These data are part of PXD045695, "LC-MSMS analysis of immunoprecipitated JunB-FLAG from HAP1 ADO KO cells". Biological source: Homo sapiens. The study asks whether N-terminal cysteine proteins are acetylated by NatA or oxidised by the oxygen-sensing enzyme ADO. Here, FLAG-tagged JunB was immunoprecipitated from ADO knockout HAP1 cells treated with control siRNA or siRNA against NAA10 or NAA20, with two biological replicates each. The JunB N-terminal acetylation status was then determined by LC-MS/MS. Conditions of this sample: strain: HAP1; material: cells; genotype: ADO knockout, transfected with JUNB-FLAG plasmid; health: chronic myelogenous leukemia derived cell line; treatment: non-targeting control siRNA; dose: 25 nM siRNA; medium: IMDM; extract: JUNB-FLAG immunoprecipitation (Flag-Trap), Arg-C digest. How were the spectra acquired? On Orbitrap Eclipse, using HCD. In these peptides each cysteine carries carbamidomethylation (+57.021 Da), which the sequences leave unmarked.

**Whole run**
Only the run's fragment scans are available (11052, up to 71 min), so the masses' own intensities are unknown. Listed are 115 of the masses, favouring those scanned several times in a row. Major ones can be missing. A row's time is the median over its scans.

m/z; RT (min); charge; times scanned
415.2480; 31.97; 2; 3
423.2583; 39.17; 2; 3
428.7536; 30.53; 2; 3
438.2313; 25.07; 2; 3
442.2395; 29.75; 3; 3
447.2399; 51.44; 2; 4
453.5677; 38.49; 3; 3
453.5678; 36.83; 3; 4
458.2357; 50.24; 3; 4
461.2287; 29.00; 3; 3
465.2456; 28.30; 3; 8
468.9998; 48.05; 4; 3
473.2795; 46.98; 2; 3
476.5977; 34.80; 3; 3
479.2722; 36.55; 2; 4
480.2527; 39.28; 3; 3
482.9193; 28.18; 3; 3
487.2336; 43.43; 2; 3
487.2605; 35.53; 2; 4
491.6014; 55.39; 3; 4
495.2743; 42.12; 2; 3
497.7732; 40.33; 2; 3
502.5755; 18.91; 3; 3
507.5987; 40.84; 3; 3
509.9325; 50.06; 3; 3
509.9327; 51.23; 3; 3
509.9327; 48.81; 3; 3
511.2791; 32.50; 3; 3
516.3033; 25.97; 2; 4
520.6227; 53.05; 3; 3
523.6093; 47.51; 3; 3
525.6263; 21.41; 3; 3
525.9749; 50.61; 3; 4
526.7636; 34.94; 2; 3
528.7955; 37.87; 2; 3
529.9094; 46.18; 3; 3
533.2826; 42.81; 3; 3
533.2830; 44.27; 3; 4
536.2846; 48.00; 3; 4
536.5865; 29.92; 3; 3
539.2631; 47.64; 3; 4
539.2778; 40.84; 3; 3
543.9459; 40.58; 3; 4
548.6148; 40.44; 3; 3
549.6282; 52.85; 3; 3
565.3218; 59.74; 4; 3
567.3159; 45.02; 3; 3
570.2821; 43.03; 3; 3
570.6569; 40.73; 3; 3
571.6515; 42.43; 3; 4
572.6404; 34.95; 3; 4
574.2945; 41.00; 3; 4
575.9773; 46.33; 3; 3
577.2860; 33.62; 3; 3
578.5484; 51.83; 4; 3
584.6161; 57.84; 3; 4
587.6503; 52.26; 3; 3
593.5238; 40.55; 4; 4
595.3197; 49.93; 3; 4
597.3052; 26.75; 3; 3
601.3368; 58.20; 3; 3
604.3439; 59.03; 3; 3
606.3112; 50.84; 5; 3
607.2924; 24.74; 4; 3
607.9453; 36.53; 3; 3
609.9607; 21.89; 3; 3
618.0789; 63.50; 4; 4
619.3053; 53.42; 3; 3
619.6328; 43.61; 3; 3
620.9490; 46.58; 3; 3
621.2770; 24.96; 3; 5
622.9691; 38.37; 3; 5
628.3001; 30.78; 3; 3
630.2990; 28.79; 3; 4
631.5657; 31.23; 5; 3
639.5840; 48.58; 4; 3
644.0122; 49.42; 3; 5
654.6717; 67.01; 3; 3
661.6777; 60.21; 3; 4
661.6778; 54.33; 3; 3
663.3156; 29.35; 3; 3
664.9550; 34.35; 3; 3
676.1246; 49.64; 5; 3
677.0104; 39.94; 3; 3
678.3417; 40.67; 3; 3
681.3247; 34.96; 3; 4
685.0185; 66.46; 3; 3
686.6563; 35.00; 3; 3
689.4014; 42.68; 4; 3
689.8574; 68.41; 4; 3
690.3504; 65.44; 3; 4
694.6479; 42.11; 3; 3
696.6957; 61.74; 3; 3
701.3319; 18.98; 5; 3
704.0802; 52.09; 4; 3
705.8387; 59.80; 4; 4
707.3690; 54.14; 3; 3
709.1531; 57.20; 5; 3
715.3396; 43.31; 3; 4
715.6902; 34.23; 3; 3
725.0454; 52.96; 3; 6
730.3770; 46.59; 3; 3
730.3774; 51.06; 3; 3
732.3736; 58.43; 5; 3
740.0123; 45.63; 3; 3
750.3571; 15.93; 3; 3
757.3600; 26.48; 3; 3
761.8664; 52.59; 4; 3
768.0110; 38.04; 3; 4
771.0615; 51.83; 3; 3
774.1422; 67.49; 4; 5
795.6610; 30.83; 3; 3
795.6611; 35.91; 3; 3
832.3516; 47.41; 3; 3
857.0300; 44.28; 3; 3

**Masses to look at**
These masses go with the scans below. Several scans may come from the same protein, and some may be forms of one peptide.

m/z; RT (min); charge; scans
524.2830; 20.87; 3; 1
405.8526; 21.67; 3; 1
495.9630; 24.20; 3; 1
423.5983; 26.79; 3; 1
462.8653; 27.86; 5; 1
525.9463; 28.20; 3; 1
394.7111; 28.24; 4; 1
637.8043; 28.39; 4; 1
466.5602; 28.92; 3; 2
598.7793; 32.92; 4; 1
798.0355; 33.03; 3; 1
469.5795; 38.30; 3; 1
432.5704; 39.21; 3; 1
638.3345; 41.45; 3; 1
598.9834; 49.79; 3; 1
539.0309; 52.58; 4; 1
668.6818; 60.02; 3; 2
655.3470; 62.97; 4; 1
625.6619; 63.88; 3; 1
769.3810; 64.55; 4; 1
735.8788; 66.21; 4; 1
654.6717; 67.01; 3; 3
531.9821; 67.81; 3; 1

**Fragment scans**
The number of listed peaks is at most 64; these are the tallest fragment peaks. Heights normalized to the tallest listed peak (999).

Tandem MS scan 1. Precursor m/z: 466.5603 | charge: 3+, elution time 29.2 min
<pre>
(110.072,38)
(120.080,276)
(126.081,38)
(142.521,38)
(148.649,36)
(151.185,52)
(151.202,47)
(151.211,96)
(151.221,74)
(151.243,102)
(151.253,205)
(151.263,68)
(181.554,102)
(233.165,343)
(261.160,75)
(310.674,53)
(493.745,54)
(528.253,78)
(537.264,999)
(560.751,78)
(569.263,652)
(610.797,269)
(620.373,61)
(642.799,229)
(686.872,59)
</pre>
Matched peaks: 261.160 is y(2) +NK, 537.264 is y(4) +FE, 642.799 is y(11)++, 569.263 is y(10)-H2O++, 120.080 is imm(F)
Top candidate: IEQQGGFTFENK
Confidence: likely
Source protein: Importin-8 (IPO8, O15397), if the peptide is right

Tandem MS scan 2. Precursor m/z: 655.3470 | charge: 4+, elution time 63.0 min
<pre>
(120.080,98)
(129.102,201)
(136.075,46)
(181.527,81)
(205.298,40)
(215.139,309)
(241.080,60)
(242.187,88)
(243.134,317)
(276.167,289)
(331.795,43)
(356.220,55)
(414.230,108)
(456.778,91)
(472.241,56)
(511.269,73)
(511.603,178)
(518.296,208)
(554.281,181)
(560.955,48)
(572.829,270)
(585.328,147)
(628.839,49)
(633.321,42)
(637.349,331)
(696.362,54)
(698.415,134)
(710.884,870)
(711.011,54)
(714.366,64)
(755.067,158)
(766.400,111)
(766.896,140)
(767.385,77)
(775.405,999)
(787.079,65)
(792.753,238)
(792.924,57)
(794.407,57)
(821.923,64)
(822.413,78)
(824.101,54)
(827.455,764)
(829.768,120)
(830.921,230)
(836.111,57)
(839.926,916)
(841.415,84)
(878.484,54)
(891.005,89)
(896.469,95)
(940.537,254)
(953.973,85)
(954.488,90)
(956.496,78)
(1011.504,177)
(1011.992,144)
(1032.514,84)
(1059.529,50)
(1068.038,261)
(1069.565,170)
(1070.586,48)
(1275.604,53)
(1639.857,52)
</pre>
Matched peaks: 276.167 is y(2) +TR, 518.296 is y(4) +LE, 633.321 is y(5) +D, 572.829 is y(9)++, 637.349 is y(10)++ +E, 710.884 is y(11)++ +F, 775.405 is y(12)++ +E, 839.926 is y(13)++ +E, 896.469 is y(14)++ +I, 953.973 is y(15)++ +D, 1011.504 is y(16)++ +D, 1068.038 is y(17)++ +L, 755.067 is y(18)+++ +K, 792.753 is y(19)+++ +L, 243.134 is b(2) +LE, 356.220 is b(3) +L, 827.455 is b(7), 414.230 is b(7)++, 940.537 is b(8) +I, 628.839 is y(10)-NH3++, 766.400 is y(12)-H2O++, 766.896 is y(12)-NH3++, 830.921 is y(13)-H2O++, 1059.529 is y(17)-NH3++, 215.139 is a(2), 242.187 is LK internal, 472.241 is KLDD internal, 120.080 is imm(F)
Top candidate: LELKLDDIEEFENIRKDLETR
Confidence: confident
Source protein: Anaphase-promoting complex subunit CDC26 (CDC26, Q8NHZ8)

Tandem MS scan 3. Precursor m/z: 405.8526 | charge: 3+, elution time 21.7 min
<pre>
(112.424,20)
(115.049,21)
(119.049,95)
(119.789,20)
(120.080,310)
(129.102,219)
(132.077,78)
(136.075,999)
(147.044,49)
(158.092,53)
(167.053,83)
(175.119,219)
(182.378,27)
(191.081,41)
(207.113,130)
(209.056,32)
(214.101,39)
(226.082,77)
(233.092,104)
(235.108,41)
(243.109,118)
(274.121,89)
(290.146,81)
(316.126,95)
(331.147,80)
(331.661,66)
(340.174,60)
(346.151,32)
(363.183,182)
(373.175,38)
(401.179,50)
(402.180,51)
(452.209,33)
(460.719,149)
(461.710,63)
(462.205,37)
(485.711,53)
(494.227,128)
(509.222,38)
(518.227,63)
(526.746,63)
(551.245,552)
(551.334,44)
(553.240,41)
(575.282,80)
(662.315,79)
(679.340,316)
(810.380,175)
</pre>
Matched peaks: 175.119 is y(1) +R, 363.183 is y(3) +GM, 494.227 is y(4) +M, 551.245 is y(5) +G, 679.340 is y(6) +K, 340.174 is y(6)++, 810.380 is y(7) +M, 526.746 is y(9)++ +NQ, 158.092 is y(1)-NH3, 662.315 is y(6)-NH3, 331.661 is y(6)-NH3++, 518.227 is y(9)-NH3++, 243.109 is NQ internal, 136.075 is imm(Y)
Top candidate: YNQMKGMGMR
Confidence: confident
Source protein: SWI/SNF-related matrix-associated actin-dependent regulator of chromatin subfamily A member 4 (SMARCA4, P51532)

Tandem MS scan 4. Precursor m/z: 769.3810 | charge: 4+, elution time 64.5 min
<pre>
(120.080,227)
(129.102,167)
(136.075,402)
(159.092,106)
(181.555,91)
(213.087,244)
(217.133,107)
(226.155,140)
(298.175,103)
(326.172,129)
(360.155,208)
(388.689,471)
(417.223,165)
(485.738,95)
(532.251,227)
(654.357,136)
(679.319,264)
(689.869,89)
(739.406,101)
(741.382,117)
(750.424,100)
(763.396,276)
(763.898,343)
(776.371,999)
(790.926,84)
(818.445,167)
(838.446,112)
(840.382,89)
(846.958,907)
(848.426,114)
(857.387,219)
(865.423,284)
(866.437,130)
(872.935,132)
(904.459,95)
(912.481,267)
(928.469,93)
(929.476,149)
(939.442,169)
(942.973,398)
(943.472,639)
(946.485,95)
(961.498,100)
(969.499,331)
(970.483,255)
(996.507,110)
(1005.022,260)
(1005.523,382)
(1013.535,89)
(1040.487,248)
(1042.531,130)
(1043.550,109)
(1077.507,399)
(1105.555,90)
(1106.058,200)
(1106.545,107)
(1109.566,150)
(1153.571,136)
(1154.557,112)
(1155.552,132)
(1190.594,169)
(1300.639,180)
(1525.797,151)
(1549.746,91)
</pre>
Matched peaks: 417.223 is y(3) +QNR, 532.251 is y(4) +D, 679.319 is y(5) +F, 776.371 is y(6) +P, 388.689 is y(6)++, 939.442 is y(7) +Y, 1040.487 is y(8) +T, 1153.571 is y(9) +I, 1300.639 is y(10) +F, 1525.797 is y(12) +PK, 763.396 is y(12)++, 942.973 is y(15)++ +PFD, 1105.555 is y(18)++ +PDI, 865.423 is b(7), 1077.507 is b(9) +PD, 1190.594 is b(10) +I, 1549.746 is b(13) +PFD, 848.426 is b(21)+++, 213.087 is PD internal, 226.155 is PK internal, 326.172 is LPD internal, 360.155 is PFD internal, 750.424 is PKFITY internal, 120.080 is imm(F), 136.075 is imm(Y), 763.898 is y(12)++ isotope, 943.472 is y(15)++ isotope, 1106.058 is y(18)++ isotope
Top candidate: VKYCNSLPDIPFDPKFITYPFDQNR
Confidence: confident
Source protein: RNA polymerase II-associated factor 1 homolog (PAF1, Q8N7H5)

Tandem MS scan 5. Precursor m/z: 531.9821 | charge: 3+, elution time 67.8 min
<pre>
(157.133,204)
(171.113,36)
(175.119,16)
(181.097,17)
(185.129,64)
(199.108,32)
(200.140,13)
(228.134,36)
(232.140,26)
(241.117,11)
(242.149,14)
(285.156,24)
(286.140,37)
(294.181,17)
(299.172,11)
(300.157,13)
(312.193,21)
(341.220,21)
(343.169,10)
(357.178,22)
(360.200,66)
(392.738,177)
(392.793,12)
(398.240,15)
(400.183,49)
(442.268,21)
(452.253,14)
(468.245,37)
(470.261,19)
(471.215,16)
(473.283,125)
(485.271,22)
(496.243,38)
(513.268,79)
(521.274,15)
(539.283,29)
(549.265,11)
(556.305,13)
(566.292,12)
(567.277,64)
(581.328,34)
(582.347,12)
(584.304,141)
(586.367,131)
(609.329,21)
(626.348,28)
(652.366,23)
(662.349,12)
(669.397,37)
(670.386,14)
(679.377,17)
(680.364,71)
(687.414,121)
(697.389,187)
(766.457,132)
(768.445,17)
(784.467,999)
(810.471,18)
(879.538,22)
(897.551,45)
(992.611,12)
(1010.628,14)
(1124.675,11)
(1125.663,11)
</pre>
Matched peaks: 175.119 is y(1) +R, 232.140 is y(2) +G, 360.200 is y(3) +Q, 473.283 is y(4) +L, 586.367 is y(5) +L, 687.414 is y(6) +T, 784.467 is y(7) +P, 392.738 is y(7)++, 897.551 is y(8) +L, 1010.628 is y(9) +L, 1124.675 is y(10) +N, 185.129 is b(2) +AI, 300.157 is b(3) +D, 357.178 is b(4) +G, 470.261 is b(5) +L, 584.304 is b(6) +N, 697.389 is b(7) +L, 810.471 is b(8) +L, 343.169 is y(3)-NH3, 670.386 is y(6)-NH3, 766.457 is y(7)-H2O, 879.538 is y(8)-H2O, 452.253 is b(5)-H2O, 566.292 is b(6)-H2O, 567.277 is b(6)-NH3, 679.377 is b(7)-H2O, 680.364 is b(7)-NH3, 157.133 is a(2), 442.268 is a(5), 556.305 is a(6), 669.397 is a(7), 171.113 is GL internal, 181.097 is PT-H2O internal, 199.108 is PT internal, 200.140 is LN-CO internal, 228.134 is LN internal, 242.149 is LQ internal, 285.156 is GLN internal, 286.140 is IDG internal, 294.181 is LPT-H2O internal, 299.172 is LQG internal, 312.193 is LPT internal, 341.220 is LNL internal, 398.240 is GLNL internal, 400.183 is DGLN internal
Top candidate: AIDGLNLLPTLLQGR
Confidence: confident
Source protein: N-acetylgalactosamine-6-sulfatase (GALNS, P34059)

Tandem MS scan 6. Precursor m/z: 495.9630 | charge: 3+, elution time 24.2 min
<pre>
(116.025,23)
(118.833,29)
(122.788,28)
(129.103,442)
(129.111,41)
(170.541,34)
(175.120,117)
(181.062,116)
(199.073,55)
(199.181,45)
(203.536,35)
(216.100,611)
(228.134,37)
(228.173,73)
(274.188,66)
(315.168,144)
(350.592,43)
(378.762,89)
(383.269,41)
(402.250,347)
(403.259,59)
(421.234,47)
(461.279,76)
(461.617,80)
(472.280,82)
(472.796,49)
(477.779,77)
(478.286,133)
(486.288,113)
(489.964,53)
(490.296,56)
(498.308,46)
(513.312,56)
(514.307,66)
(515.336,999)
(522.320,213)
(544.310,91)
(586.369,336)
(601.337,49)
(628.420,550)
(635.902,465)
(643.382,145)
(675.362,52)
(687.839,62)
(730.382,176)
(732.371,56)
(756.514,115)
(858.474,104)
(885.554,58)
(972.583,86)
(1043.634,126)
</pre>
Matched peaks: 175.120 is y(1) +R, 274.188 is y(2) +V, 402.250 is y(3) +Q, 515.336 is y(4) +L, 628.420 is y(5) +I, 756.514 is y(6) +K, 378.762 is y(6)++, 885.554 is y(7) +E, 972.583 is y(8) +S, 1043.634 is y(9) +A, 522.320 is y(9)++, 586.369 is y(10)++ +K, 635.902 is y(11)++ +V, 216.100 is b(2) +SQ, 315.168 is b(3) +V, 514.307 is b(5) +KA, 601.337 is b(6) +S, 730.382 is b(7) +E, 858.474 is b(8) +K, 486.288 is b(9)++ +I, 498.308 is y(4)-NH3, 478.286 is y(8)-NH3++, 513.312 is y(9)-H2O++, 199.073 is b(2)-NH3, 421.234 is b(8)-NH3++, 477.779 is b(9)-NH3++, 489.964 is precursor-H2O+++, 490.296 is precursor-NH3+++, 228.173 is VK internal
Top candidate: SQVKASEKILQVR
Confidence: confident
Source protein: Treacle protein (TCOF1, Q13428)

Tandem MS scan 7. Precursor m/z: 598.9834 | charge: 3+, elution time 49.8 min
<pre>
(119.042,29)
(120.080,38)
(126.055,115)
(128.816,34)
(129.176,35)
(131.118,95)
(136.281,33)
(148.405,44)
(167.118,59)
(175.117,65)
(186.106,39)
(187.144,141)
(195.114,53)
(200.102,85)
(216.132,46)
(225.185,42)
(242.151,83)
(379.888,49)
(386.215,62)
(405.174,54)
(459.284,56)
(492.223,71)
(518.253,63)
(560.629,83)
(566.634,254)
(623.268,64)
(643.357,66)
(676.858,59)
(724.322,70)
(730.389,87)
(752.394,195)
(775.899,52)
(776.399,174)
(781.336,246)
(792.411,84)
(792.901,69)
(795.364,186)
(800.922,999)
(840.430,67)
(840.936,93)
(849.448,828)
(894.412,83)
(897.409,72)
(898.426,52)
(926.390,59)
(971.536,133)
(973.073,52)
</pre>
Matched peaks: 175.117 is y(1) +R, 492.223 is y(4) +EMG, 623.268 is y(5) +M, 724.322 is y(6) +T, 781.336 is y(7) +G, 894.412 is y(8) +L, 752.394 is y(14)++, 800.922 is y(15)++ +P, 849.448 is y(16)++ +P, 566.634 is y(16)+++, 195.114 is b(2) +PP, 792.411 is y(15)-NH3++, 840.936 is y(16)-NH3++, 643.357 is b(13)-H2O++, 167.118 is a(2)
Top candidate: PPPPRVASVLGTMEMGR
Confidence: confident
Source protein: Aflatoxin B1 aldehyde reductase member 2 (AKR7A2, O43488)

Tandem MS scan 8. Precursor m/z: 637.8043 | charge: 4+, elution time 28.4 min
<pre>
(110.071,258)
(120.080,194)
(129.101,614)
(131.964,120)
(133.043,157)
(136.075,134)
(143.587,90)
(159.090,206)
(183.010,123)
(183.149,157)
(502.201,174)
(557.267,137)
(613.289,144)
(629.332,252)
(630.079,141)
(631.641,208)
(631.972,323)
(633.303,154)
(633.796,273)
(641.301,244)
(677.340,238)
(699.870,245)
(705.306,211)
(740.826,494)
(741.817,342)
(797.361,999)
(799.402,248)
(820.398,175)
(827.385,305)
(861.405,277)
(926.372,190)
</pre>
Matched peaks: 705.306 is y(11)++, 740.826 is y(12)++ +A, 797.361 is y(13)++ +L, 861.405 is y(14)++ +K, 641.301 is b(9), 827.385 is b(10) +W, 633.303 is precursor-H2O++++, 133.043 is imm(C(cam)), 159.090 is imm(W)
Top candidate: RGGAGAGGGWKLAEEESCREDVTR
Confidence: possible
Source protein: Golgi apparatus protein 1 (GLG1, Q92896), if the peptide is right

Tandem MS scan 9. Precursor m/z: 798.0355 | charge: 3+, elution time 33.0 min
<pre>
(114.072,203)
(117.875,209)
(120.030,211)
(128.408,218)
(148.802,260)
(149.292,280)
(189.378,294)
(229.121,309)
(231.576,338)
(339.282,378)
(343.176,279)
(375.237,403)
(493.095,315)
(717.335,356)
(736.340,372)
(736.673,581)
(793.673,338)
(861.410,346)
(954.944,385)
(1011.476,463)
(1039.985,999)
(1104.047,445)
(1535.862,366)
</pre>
Matched peaks: 375.237 is y(3) +VTR, 861.410 is y(14)++, 1011.476 is y(17)++ +GGW, 1039.985 is y(18)++ +G, 736.340 is y(20)+++ +GA, 736.673 is y(20)+++ isotope
Top candidate: GGAGAGGGWKLAEEESCREDVTR
Confidence: possible
Source protein: Golgi apparatus protein 1 (GLG1, Q92896), if the peptide is right

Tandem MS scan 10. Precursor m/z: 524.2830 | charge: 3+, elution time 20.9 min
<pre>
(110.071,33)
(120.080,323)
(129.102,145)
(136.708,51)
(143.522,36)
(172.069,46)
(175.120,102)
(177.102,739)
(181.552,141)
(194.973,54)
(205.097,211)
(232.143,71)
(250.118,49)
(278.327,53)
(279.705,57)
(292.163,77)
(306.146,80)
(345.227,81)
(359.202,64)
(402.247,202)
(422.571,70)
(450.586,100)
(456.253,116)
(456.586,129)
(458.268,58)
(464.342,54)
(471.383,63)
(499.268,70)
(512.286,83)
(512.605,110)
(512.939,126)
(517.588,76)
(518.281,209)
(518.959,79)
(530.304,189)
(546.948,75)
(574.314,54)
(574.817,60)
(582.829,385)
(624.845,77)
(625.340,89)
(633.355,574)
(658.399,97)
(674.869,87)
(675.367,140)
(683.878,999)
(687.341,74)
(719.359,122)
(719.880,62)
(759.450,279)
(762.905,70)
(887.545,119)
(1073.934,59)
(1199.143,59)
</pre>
Matched peaks: 175.120 is y(1) +R, 345.227 is y(3) +GL, 402.247 is y(4) +G, 530.304 is y(5) +Q, 658.399 is y(6) +K, 759.450 is y(7) +T, 887.545 is y(8) +K, 582.829 is y(10)++ +NY, 633.355 is y(11)++ +T, 422.571 is y(11)+++, 683.878 is y(12)++ +T, 456.253 is y(12)+++, 205.097 is b(2) +GF, 306.146 is b(3) +T, 574.314 is y(10)-NH3++, 624.845 is y(11)-NH3++, 674.869 is y(12)-H2O++, 675.367 is y(12)-NH3++, 177.102 is a(2), 518.281 is precursor-H2O+++, 120.080 is imm(F), 456.586 is y(12)+++ isotope, 574.817 is y(10)-NH3++ isotope
Top candidate: GFTTNYKTKQGGLR
Confidence: confident
Source protein: Mitochondrial tRNA methylthiotransferase CDK5RAP1 (CDK5RAP1, Q96SZ6)

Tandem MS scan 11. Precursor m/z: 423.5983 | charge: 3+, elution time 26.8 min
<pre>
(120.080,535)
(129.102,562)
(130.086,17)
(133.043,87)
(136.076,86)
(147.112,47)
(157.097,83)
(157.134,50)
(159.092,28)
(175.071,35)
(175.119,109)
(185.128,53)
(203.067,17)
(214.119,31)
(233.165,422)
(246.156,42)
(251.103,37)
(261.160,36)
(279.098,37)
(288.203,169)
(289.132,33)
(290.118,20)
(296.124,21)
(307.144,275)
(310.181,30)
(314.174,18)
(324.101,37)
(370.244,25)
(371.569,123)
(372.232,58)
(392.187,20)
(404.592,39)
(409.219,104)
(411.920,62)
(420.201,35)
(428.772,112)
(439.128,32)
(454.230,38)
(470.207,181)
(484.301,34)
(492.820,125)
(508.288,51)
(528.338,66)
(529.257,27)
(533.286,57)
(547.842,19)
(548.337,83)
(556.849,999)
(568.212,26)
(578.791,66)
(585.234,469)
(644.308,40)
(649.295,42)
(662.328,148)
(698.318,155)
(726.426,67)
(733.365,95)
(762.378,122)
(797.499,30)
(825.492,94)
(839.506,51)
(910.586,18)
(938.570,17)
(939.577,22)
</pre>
Matched peaks: 175.119 is y(1) +R, 288.203 is y(2) +I, 372.232 is y(6)++, 428.772 is y(7)++ +L, 492.820 is y(8)++ +K, 528.338 is y(9)++ +A, 556.849 is y(10)++ +G, 371.569 is y(10)+++, 404.592 is y(11)+++ +V, 157.097 is b(2) +GV, 214.119 is b(3) +G, 547.842 is b(11)++, 726.426 is y(6)-NH3, 839.506 is y(7)-NH3, 548.337 is y(10)-NH3++, 129.102 is a(2), 370.244 is GAKL internal
Top candidate: GVGAKLGLREIR
Confidence: confident
Source protein: NADH dehydrogenase [ubiquinone] 1 alpha subcomplex subunit 2 (NDUFA2, O43678)

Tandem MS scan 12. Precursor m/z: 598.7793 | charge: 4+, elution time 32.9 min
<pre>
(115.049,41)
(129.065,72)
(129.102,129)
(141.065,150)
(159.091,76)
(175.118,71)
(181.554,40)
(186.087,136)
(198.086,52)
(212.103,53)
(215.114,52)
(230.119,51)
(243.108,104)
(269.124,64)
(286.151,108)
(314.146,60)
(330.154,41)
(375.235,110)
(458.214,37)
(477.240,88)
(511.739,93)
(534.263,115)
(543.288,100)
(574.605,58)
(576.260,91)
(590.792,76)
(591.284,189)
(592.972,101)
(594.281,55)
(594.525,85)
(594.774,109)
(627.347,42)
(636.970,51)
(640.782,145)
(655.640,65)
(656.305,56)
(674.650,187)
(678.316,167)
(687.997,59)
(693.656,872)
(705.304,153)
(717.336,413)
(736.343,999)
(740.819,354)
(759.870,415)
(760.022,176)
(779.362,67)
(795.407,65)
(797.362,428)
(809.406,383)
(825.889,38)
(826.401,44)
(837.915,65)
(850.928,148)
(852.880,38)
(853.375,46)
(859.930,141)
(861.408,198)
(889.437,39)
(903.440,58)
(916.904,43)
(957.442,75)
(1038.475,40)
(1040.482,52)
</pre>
Matched peaks: 175.118 is y(1) +R, 375.235 is y(3) +VT, 511.739 is y(8)++, 576.260 is y(9)++ +E, 640.782 is y(10)++ +E, 705.304 is y(11)++ +E, 740.819 is y(12)++ +A, 797.362 is y(13)++ +L, 861.408 is y(14)++ +K, 574.605 is y(14)+++, 655.640 is y(16)+++ +GW, 674.650 is y(17)+++ +G, 693.656 is y(18)+++ +G, 717.336 is y(19)+++ +A, 736.343 is y(20)+++ +G, 760.022 is y(21)+++ +A, 115.049 is b(2) +GG, 186.087 is b(3) +A, 243.108 is b(4) +G, 314.146 is b(5) +A, 215.114 is a(4), 286.151 is a(5), 594.281 is precursor-H2O++++, 594.525 is precursor-NH3++++, 129.065 is GA internal, 159.091 is imm(W), 594.774 is precursor-NH3++++ isotope
Top candidate: GGAGAGGGWKLAEEESCREDVTR
Confidence: confident
Source protein: Golgi apparatus protein 1 (GLG1, Q92896)

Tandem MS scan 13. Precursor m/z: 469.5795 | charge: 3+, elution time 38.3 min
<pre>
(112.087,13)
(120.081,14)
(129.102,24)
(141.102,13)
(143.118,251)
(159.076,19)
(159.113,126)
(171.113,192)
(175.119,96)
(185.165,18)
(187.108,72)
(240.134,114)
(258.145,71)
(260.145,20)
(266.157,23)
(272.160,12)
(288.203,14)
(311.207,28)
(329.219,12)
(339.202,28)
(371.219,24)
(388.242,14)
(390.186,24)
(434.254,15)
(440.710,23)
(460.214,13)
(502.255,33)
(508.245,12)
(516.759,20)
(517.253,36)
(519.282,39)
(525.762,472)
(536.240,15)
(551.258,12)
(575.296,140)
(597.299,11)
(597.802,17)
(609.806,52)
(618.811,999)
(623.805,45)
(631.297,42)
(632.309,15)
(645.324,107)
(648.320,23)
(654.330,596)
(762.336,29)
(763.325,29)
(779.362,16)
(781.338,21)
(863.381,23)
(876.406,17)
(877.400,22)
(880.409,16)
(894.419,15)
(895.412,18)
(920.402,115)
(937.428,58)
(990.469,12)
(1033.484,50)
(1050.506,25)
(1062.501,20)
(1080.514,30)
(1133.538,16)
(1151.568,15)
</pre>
Matched peaks: 175.119 is y(1) +R, 388.242 is y(3) +GR, 519.282 is y(4) +M, 260.145 is y(4)++, 648.320 is y(5) +E, 779.362 is y(6) +M, 390.186 is y(6)++, 880.409 is y(7) +T, 440.710 is y(7)++, 937.428 is y(8) +G, 1050.506 is y(9) +L, 525.762 is y(9)++, 575.296 is y(10)++ +V, 618.811 is y(11)++ +S, 654.330 is y(12)++ +A, 171.113 is b(2) +VA, 258.145 is b(3) +S, 371.219 is y(3)-NH3, 502.255 is y(4)-NH3, 631.297 is y(5)-NH3, 762.336 is y(6)-NH3, 863.381 is y(7)-NH3, 920.402 is y(8)-NH3, 460.214 is y(8)-H2O++, 1033.484 is y(9)-NH3, 516.759 is y(9)-H2O++, 517.253 is y(9)-NH3++, 609.806 is y(11)-H2O++, 645.324 is y(12)-H2O++, 240.134 is b(3)-H2O, 339.202 is b(4)-H2O, 143.118 is a(2), 159.076 is AS internal, 159.113 is SV-CO internal, 187.108 is SV internal, 272.160 is LGT internal, 112.087 is imm(R-NH3)
Top candidate: VASVLGTMEMGRR
Confidence: confident
Source protein: Aflatoxin B1 aldehyde reductase member 2 (AKR7A2, O43488)

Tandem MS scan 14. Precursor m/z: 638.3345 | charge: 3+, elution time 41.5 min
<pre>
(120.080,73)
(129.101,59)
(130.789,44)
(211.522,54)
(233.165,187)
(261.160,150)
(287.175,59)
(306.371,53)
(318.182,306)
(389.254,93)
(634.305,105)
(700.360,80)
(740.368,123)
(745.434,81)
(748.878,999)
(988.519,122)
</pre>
Matched peaks: 745.434 is y(7), 988.519 is y(9) +NE, 748.878 is y(15)++, 261.160 is b(2) +LF, 318.182 is b(3) +G, 740.368 is y(15)-NH3++, 233.165 is a(2), 120.080 is imm(F)
Top candidate: LFGVPGGPAENENGALKSR
Confidence: probable
Source protein: AP-4 complex accessory subunit RUSC1 (RUSC1, Q9BVN2)

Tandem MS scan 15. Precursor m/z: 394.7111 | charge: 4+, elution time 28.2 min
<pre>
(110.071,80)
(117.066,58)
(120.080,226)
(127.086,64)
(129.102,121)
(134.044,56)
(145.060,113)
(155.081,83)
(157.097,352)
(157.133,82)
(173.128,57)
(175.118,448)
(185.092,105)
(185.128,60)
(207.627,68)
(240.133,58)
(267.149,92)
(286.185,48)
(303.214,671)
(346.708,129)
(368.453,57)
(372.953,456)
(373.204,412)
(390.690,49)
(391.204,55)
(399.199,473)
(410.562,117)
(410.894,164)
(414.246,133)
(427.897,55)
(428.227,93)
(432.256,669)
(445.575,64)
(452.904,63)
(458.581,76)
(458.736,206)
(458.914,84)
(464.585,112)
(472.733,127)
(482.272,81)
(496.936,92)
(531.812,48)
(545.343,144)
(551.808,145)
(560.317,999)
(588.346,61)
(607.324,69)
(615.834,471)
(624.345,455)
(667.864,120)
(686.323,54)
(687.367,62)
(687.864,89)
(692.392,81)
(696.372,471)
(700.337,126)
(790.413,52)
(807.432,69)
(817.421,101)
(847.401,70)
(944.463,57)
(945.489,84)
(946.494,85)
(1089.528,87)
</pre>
Matched peaks: 175.118 is y(1) +R, 303.214 is y(2) +K, 432.256 is y(3) +E, 545.343 is y(4) +I, 346.708 is y(5)++ +F, 807.432 is y(6) +D, 482.272 is y(7)++ +R, 531.812 is y(8)++ +V, 560.317 is y(9)++ +G, 624.345 is y(10)++ +Q, 667.864 is y(11)++ +S, 445.575 is y(11)+++, 696.372 is y(12)++ +G, 464.585 is y(12)+++, 496.936 is y(13)+++ +P, 372.953 is y(13)++++, 185.092 is b(2) +SP, 286.185 is y(2)-NH3, 414.246 is y(3)-H2O, 207.627 is y(3)-H2O++, 790.413 is y(6)-NH3, 551.808 is y(9)-NH3++, 615.834 is y(10)-NH3++, 687.367 is y(12)-H2O++, 687.864 is y(12)-NH3++, 157.097 is a(2), 117.066 is GS-CO internal, 127.086 is PG-CO internal, 145.060 is GS internal, 155.081 is PG internal, 428.227 is GVRD internal, 120.080 is imm(F), 373.204 is y(13)++++ isotope
Top candidate: SPGSQGVRDFIEKR
Confidence: confident
Source protein: NADH dehydrogenase [ubiquinone] 1 alpha subcomplex subunit 2 (NDUFA2, O43678)

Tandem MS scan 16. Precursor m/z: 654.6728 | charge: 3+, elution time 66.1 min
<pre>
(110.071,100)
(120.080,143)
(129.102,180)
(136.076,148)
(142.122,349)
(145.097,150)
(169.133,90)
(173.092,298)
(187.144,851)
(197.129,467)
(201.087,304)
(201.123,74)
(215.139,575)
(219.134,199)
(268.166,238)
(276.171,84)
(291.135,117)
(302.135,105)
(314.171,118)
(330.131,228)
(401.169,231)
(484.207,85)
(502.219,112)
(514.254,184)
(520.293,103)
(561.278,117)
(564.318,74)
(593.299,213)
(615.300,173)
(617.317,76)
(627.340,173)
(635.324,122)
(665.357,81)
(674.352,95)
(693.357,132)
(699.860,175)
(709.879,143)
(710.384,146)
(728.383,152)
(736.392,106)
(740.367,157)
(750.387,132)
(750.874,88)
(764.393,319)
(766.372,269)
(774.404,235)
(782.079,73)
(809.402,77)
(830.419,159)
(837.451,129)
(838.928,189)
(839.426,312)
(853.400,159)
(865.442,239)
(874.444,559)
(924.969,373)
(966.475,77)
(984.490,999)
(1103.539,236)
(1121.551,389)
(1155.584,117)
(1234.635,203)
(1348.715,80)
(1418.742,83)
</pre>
Matched peaks: 219.134 is y(2) +SL, 593.299 is y(5) +KDM, 740.367 is y(6) +F, 984.490 is y(8) +PF, 1121.551 is y(9) +H, 561.278 is y(9)++, 1234.635 is y(10) +L, 1418.742 is y(12) +AL, 709.879 is y(12)++, 774.404 is y(13)++ +E, 838.928 is y(14)++ +E, 874.444 is y(15)++ +A, 924.969 is y(16)++ +T, 215.139 is b(2) +IT, 615.300 is b(6), 728.383 is b(7) +L, 201.123 is y(2)-H2O, 966.475 is y(8)-H2O, 1103.539 is y(9)-H2O, 665.357 is y(11)-H2O++, 830.419 is y(14)-NH3++, 865.442 is y(15)-H2O++, 197.129 is b(2)-H2O, 268.166 is b(3)-H2O, 710.384 is b(7)-H2O, 187.144 is a(2), 145.097 is TA-CO internal, 173.092 is TA internal, 201.087 is AE internal, 276.171 is FK internal, 302.135 is TAE internal, 314.171 is EAL internal, 330.131 is AEE internal, 401.169 is AEEA internal, 520.293 is PFFK internal, 635.324 is PFFKD internal, 110.071 is imm(H), 120.080 is imm(F), 839.426 is y(14)++ isotope
Top candidate: ITAEEALLHPFFKDMSL
Confidence: confident
Source protein: Cell division cycle 7-related protein kinase (CDC7, O00311)

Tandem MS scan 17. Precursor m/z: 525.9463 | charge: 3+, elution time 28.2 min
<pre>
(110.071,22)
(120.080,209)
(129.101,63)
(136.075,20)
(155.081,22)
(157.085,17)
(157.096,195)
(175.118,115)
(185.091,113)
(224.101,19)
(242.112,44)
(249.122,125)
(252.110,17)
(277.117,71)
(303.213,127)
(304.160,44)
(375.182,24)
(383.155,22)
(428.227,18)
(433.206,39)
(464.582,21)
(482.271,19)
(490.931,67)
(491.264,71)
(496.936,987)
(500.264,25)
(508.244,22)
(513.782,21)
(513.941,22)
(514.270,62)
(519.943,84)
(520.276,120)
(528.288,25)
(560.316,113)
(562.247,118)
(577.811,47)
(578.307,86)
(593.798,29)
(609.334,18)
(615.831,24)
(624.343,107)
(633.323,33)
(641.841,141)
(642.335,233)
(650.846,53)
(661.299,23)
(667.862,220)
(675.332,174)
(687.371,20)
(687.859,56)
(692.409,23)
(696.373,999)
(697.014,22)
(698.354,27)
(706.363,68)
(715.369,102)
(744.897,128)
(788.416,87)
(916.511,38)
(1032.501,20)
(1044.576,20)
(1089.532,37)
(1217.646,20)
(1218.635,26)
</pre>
The same neutral mass as scan 15, at another charge and at about the same time. Recurring here: scan 15's y(2), y(7)++, y(9)++, y(10)++, y(11)++, y(12)++, y(12)+++ and y(13)+++.
Matched peaks: 175.118 is y(1) +R, 303.213 is y(2) +K, 692.409 is y(5) +FIE, 482.271 is y(7)++ +RD, 560.316 is y(9)++ +GV, 624.343 is y(10)++ +Q, 667.862 is y(11)++ +S, 696.373 is y(12)++ +G, 464.582 is y(12)+++, 744.897 is y(13)++ +P, 496.936 is y(13)+++, 185.091 is b(2) +SP, 242.112 is b(3) +G, 615.831 is y(10)-NH3++, 687.371 is y(12)-H2O++, 687.859 is y(12)-NH3++, 224.101 is b(3)-H2O, 157.096 is a(2), 519.943 is precursor-H2O+++, 520.276 is precursor-NH3+++, 155.081 is PG internal, 428.227 is GVRD internal, 120.080 is imm(F)
Top candidate: SPGSQGVRDFIEKR
Confidence: confident
Source protein: NADH dehydrogenase [ubiquinone] 1 alpha subcomplex subunit 2 (NDUFA2, O43678)
Likely also present: FEQQQKLLEEER (3+), giving 277.117 is b(2), 304.160 is y(2), 433.206 is y(3), 562.247 is y(4), 675.332 is y(5), 788.416 is y(6), 916.511 is y(7)

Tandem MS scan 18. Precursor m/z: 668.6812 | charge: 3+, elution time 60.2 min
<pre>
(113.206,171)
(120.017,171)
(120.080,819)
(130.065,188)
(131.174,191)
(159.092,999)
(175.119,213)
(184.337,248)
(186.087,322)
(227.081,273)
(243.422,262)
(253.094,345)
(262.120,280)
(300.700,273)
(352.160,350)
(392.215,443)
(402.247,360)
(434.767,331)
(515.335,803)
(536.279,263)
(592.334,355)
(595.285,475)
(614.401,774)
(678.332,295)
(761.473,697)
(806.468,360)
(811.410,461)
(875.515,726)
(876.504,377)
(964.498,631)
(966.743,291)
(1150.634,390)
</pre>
Matched peaks: 175.119 is y(1) +R, 402.247 is y(3) +IN, 515.335 is y(4) +L, 614.401 is y(5) +V, 761.473 is y(6) +F, 875.515 is y(7) +N, 253.094 is b(2) +DH, 352.160 is b(3) +V, 595.285 is b(6) +SGV, 678.332 is b(7)-H2O, 186.087 is GQ internal, 262.120 is FN internal, 120.080 is imm(F)
Top candidate: DHVSGVTGQTFNFVLINR
Confidence: confident
Source protein: DNA oxidative demethylase ALKBH2 (ALKBH2, Q6NS38)

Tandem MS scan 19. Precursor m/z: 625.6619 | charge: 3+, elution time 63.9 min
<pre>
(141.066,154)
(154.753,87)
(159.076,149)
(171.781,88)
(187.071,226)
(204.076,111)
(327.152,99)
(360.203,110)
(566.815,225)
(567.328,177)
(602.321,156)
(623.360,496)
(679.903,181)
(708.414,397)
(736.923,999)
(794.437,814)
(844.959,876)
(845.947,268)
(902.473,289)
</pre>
Matched peaks: 360.203 is y(3) +GQR, 566.815 is y(9)++, 623.360 is y(10)++ +I, 679.903 is y(11)++ +L, 708.414 is y(12)++ +G, 736.923 is y(13)++ +G, 794.437 is y(14)++ +D, 844.959 is y(15)++ +T, 902.473 is y(16)++ +D, 187.071 is b(2) +AD, 159.076 is a(2)
Top candidate: ADTDGGLIFRLLNEGQR
Confidence: confident
Source protein: Melanotransferrin (MELTF, P08582)

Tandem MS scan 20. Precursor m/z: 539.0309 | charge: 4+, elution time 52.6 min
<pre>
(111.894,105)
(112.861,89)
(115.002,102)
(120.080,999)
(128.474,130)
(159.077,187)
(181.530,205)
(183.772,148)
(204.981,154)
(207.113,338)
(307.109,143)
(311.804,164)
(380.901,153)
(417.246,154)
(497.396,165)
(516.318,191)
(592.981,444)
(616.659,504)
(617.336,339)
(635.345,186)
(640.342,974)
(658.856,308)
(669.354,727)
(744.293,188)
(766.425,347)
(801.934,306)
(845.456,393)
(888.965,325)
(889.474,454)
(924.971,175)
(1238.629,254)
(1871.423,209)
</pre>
Matched peaks: 658.856 is y(10)++, 766.425 is y(12)++ +SK, 801.934 is y(13)++ +A, 845.456 is y(14)++ +S, 888.965 is y(15)++ +S, 592.981 is y(15)+++, 640.342 is y(17)+++ +AA, 669.354 is y(18)+++ +S, 616.659 is b(17)+++, 207.113 is a(2), 159.077 is SA internal, 120.080 is imm(F), 889.474 is y(15)++ isotope
Top candidate: FSAASSASKILQERIEEMR
Confidence: probable
Source protein: M-phase phosphoprotein 9 (MPHOSPH9, Q99550)

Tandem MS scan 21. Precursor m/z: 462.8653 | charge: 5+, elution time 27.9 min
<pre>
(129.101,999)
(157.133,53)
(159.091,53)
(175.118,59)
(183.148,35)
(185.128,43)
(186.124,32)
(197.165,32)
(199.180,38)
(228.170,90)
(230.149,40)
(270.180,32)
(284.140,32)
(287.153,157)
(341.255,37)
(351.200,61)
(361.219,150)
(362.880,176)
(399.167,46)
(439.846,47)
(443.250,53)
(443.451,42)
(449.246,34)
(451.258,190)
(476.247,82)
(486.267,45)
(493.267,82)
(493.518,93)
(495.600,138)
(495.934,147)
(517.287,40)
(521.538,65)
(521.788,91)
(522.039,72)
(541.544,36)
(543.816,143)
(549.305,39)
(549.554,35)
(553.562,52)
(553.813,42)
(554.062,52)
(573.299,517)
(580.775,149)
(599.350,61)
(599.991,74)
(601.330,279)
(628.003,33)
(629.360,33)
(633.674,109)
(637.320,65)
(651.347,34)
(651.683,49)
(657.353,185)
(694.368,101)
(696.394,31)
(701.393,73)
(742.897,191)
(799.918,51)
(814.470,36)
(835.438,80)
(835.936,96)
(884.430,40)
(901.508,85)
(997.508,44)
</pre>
Matched peaks: 175.118 is y(1) +R, 361.219 is y(3) +SV, 476.247 is y(4) +D, 573.299 is y(5) +P, 287.153 is y(5)++, 701.393 is y(6) +K, 351.200 is y(6)++, 814.470 is y(7) +L, 901.508 is y(8) +S, 451.258 is y(8)++, 543.816 is y(10)++ +GK, 362.880 is y(10)+++, 601.330 is y(11)++ +D, 694.368 is y(12)++ +W, 742.897 is y(13)++ +P, 495.600 is y(13)+++, 799.918 is y(14)++ +N, 835.438 is y(15)++ +A, 599.991 is y(16)+++ +K, 633.674 is y(17)+++ +T, 657.353 is y(18)+++ +A, 228.170 is b(2) +VK, 341.255 is b(3) +I, 696.394 is b(13)-H2O++, 157.133 is IA-CO internal, 185.128 is IA internal, 186.124 is GK internal, 230.149 is TK internal, 284.140 is PW internal, 399.167 is PWD internal, 159.091 is imm(W), 495.934 is y(13)+++ isotope, 835.936 is y(15)++ isotope
Top candidate: VKIATKANPWDGKSLKPDSVR
Confidence: confident
Source protein: Aflatoxin B1 aldehyde reductase member 2 (AKR7A2, O43488)

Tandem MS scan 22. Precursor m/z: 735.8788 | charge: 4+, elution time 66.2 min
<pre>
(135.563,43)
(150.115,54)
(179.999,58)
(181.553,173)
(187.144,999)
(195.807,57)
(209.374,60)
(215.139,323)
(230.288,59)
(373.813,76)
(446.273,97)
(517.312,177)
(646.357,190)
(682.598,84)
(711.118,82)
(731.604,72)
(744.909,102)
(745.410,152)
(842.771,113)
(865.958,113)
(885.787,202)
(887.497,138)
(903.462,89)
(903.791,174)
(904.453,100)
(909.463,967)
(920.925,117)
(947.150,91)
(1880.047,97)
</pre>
Matched peaks: 446.273 is y(4), 517.312 is y(5) +A, 646.357 is y(6) +E, 887.497 is y(8) +QI, 744.909 is y(13)++, 842.771 is y(21)+++, 885.787 is y(22)+++ +E, 909.463 is y(23)+++ +A, 947.150 is y(24)+++ +L, 215.139 is b(2) +TL, 187.144 is a(2), 745.410 is y(13)++ isotope
Top candidate: TLAETERFFDELTKEKDQIEAALSR
Confidence: probable
Source protein: M-phase phosphoprotein 9 (MPHOSPH9, Q99550)

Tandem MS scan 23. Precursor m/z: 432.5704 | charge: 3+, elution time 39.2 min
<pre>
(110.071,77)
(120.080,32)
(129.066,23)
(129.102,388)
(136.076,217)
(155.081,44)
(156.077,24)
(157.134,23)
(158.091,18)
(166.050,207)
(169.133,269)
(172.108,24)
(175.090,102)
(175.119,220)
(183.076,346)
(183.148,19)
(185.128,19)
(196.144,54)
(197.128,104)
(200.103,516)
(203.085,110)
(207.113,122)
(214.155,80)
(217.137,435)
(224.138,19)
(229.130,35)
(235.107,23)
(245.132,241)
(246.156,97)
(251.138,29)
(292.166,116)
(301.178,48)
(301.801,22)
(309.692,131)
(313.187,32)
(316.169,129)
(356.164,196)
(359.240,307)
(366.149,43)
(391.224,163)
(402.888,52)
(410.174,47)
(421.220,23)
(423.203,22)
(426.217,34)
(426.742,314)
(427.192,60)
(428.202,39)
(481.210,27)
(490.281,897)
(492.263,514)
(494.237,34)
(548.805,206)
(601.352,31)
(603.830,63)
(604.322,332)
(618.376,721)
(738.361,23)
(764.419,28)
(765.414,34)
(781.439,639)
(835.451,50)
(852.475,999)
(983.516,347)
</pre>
Matched peaks: 175.119 is y(1) +R, 246.156 is y(2) +A, 359.240 is y(3) +L, 490.281 is y(4) +M, 618.376 is y(5) +K, 309.692 is y(5)++, 781.439 is y(6) +Y, 391.224 is y(6)++, 852.475 is y(7) +A, 426.742 is y(7)++, 983.516 is y(8) +M, 492.263 is y(8)++, 548.805 is y(9)++ +I, 200.103 is b(2) +AQ, 313.187 is b(3) +I, 158.091 is y(1)-NH3, 229.130 is y(2)-NH3, 601.352 is y(5)-NH3, 301.178 is y(5)-NH3++, 764.419 is y(6)-NH3, 835.451 is y(7)-NH3, 604.322 is y(10)-NH3++, 183.076 is b(2)-NH3, 426.217 is b(4)-H2O, 172.108 is a(2), 157.134 is LA-CO internal, 175.090 is MA-CO internal, 185.128 is LA internal, 203.085 is MA internal, 207.113 is AY-CO internal, 217.137 is IM-CO internal, 235.107 is AY internal, 245.132 is IM internal, 292.166 is YK internal, 316.169 is IMA internal, 366.149 is MAY internal, 423.203 is YKM internal, 136.076 is imm(Y)
Top candidate: AQIMAYKMLAR
Confidence: confident
Source protein: SWI/SNF-related matrix-associated actin-dependent regulator of chromatin subfamily A member 4 (SMARCA4, P51532)

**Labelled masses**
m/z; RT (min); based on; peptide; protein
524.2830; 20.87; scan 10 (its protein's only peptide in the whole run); GFTTNYKTKQGGLR; CDK5RAP1 (rests on one peptide)
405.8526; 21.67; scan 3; YNQMKGMGMR; SMARCA4
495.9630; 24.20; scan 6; SQVKASEKILQVR; TCOF1
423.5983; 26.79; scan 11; GVGAKLGLREIR; NDUFA2
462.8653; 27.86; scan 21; VKIATKANPWDGKSLKPDSVR; AKR7A2
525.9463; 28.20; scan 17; SPGSQGVRDFIEKR; NDUFA2
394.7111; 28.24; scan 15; SPGSQGVRDFIEKR; NDUFA2
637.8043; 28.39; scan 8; RGGAGAGGGWKLAEEESCREDVTR (uncertain); GLG1, if the peptide is right
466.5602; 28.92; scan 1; IEQQGGFTFENK (uncertain); IPO8, if the peptide is right
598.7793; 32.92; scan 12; GGAGAGGGWKLAEEESCREDVTR; GLG1
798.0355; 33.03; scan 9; GGAGAGGGWKLAEEESCREDVTR (uncertain); GLG1, if the peptide is right
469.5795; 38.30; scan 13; VASVLGTMEMGRR; AKR7A2
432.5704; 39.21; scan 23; AQIMAYKMLAR; SMARCA4
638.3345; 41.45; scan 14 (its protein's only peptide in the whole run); LFGVPGGPAENENGALKSR; RUSC1 (rests on one peptide)
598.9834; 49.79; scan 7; PPPPRVASVLGTMEMGR; AKR7A2
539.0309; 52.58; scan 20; FSAASSASKILQERIEEMR; MPHOSPH9
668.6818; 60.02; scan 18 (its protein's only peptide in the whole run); DHVSGVTGQTFNFVLINR; ALKBH2 (rests on one peptide)
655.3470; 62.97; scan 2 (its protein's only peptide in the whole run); LELKLDDIEEFENIRKDLETR; CDC26 (rests on one peptide)
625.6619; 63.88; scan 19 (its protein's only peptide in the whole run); ADTDGGLIFRLLNEGQR; MELTF (rests on one peptide)
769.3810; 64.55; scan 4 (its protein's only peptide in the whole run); VKYCNSLPDIPFDPKFITYPFDQNR; PAF1 (rests on one peptide)
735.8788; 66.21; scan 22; TLAETERFFDELTKEKDQIEAALSR; MPHOSPH9
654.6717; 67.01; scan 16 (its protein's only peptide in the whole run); ITAEEALLHPFFKDMSL; CDC7 (rests on one peptide)
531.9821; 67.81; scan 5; AIDGLNLLPTLLQGR; GALNS

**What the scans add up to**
- Scans 3 and 23: 2 peptides of SWI/SNF-related matrix-associated actin-dependent regulator of chromatin subfamily A member 4 (SMARCA4, P51532). These scans cover residues 90-99 and 182-192 of its 1647 residues.
- Scans 7, 13 and 21: 3 peptides of Aflatoxin B1 aldehyde reductase member 2 (AKR7A2, O43488). These scans cover residues 33-50 and 100-120 of its 359 residues.
- Scans 11, 15 and 17: 2 peptides of NADH dehydrogenase [ubiquinone] 1 alpha subcomplex subunit 2 (NDUFA2, O43678). These scans cover residues 9-20 and 27-40 of its 99 residues.
- Scans 20 and 22: 2 peptides of M-phase phosphoprotein 9 (MPHOSPH9, Q99550). These scans cover residues 682-700 and 1110-1134 of its 1183 residues.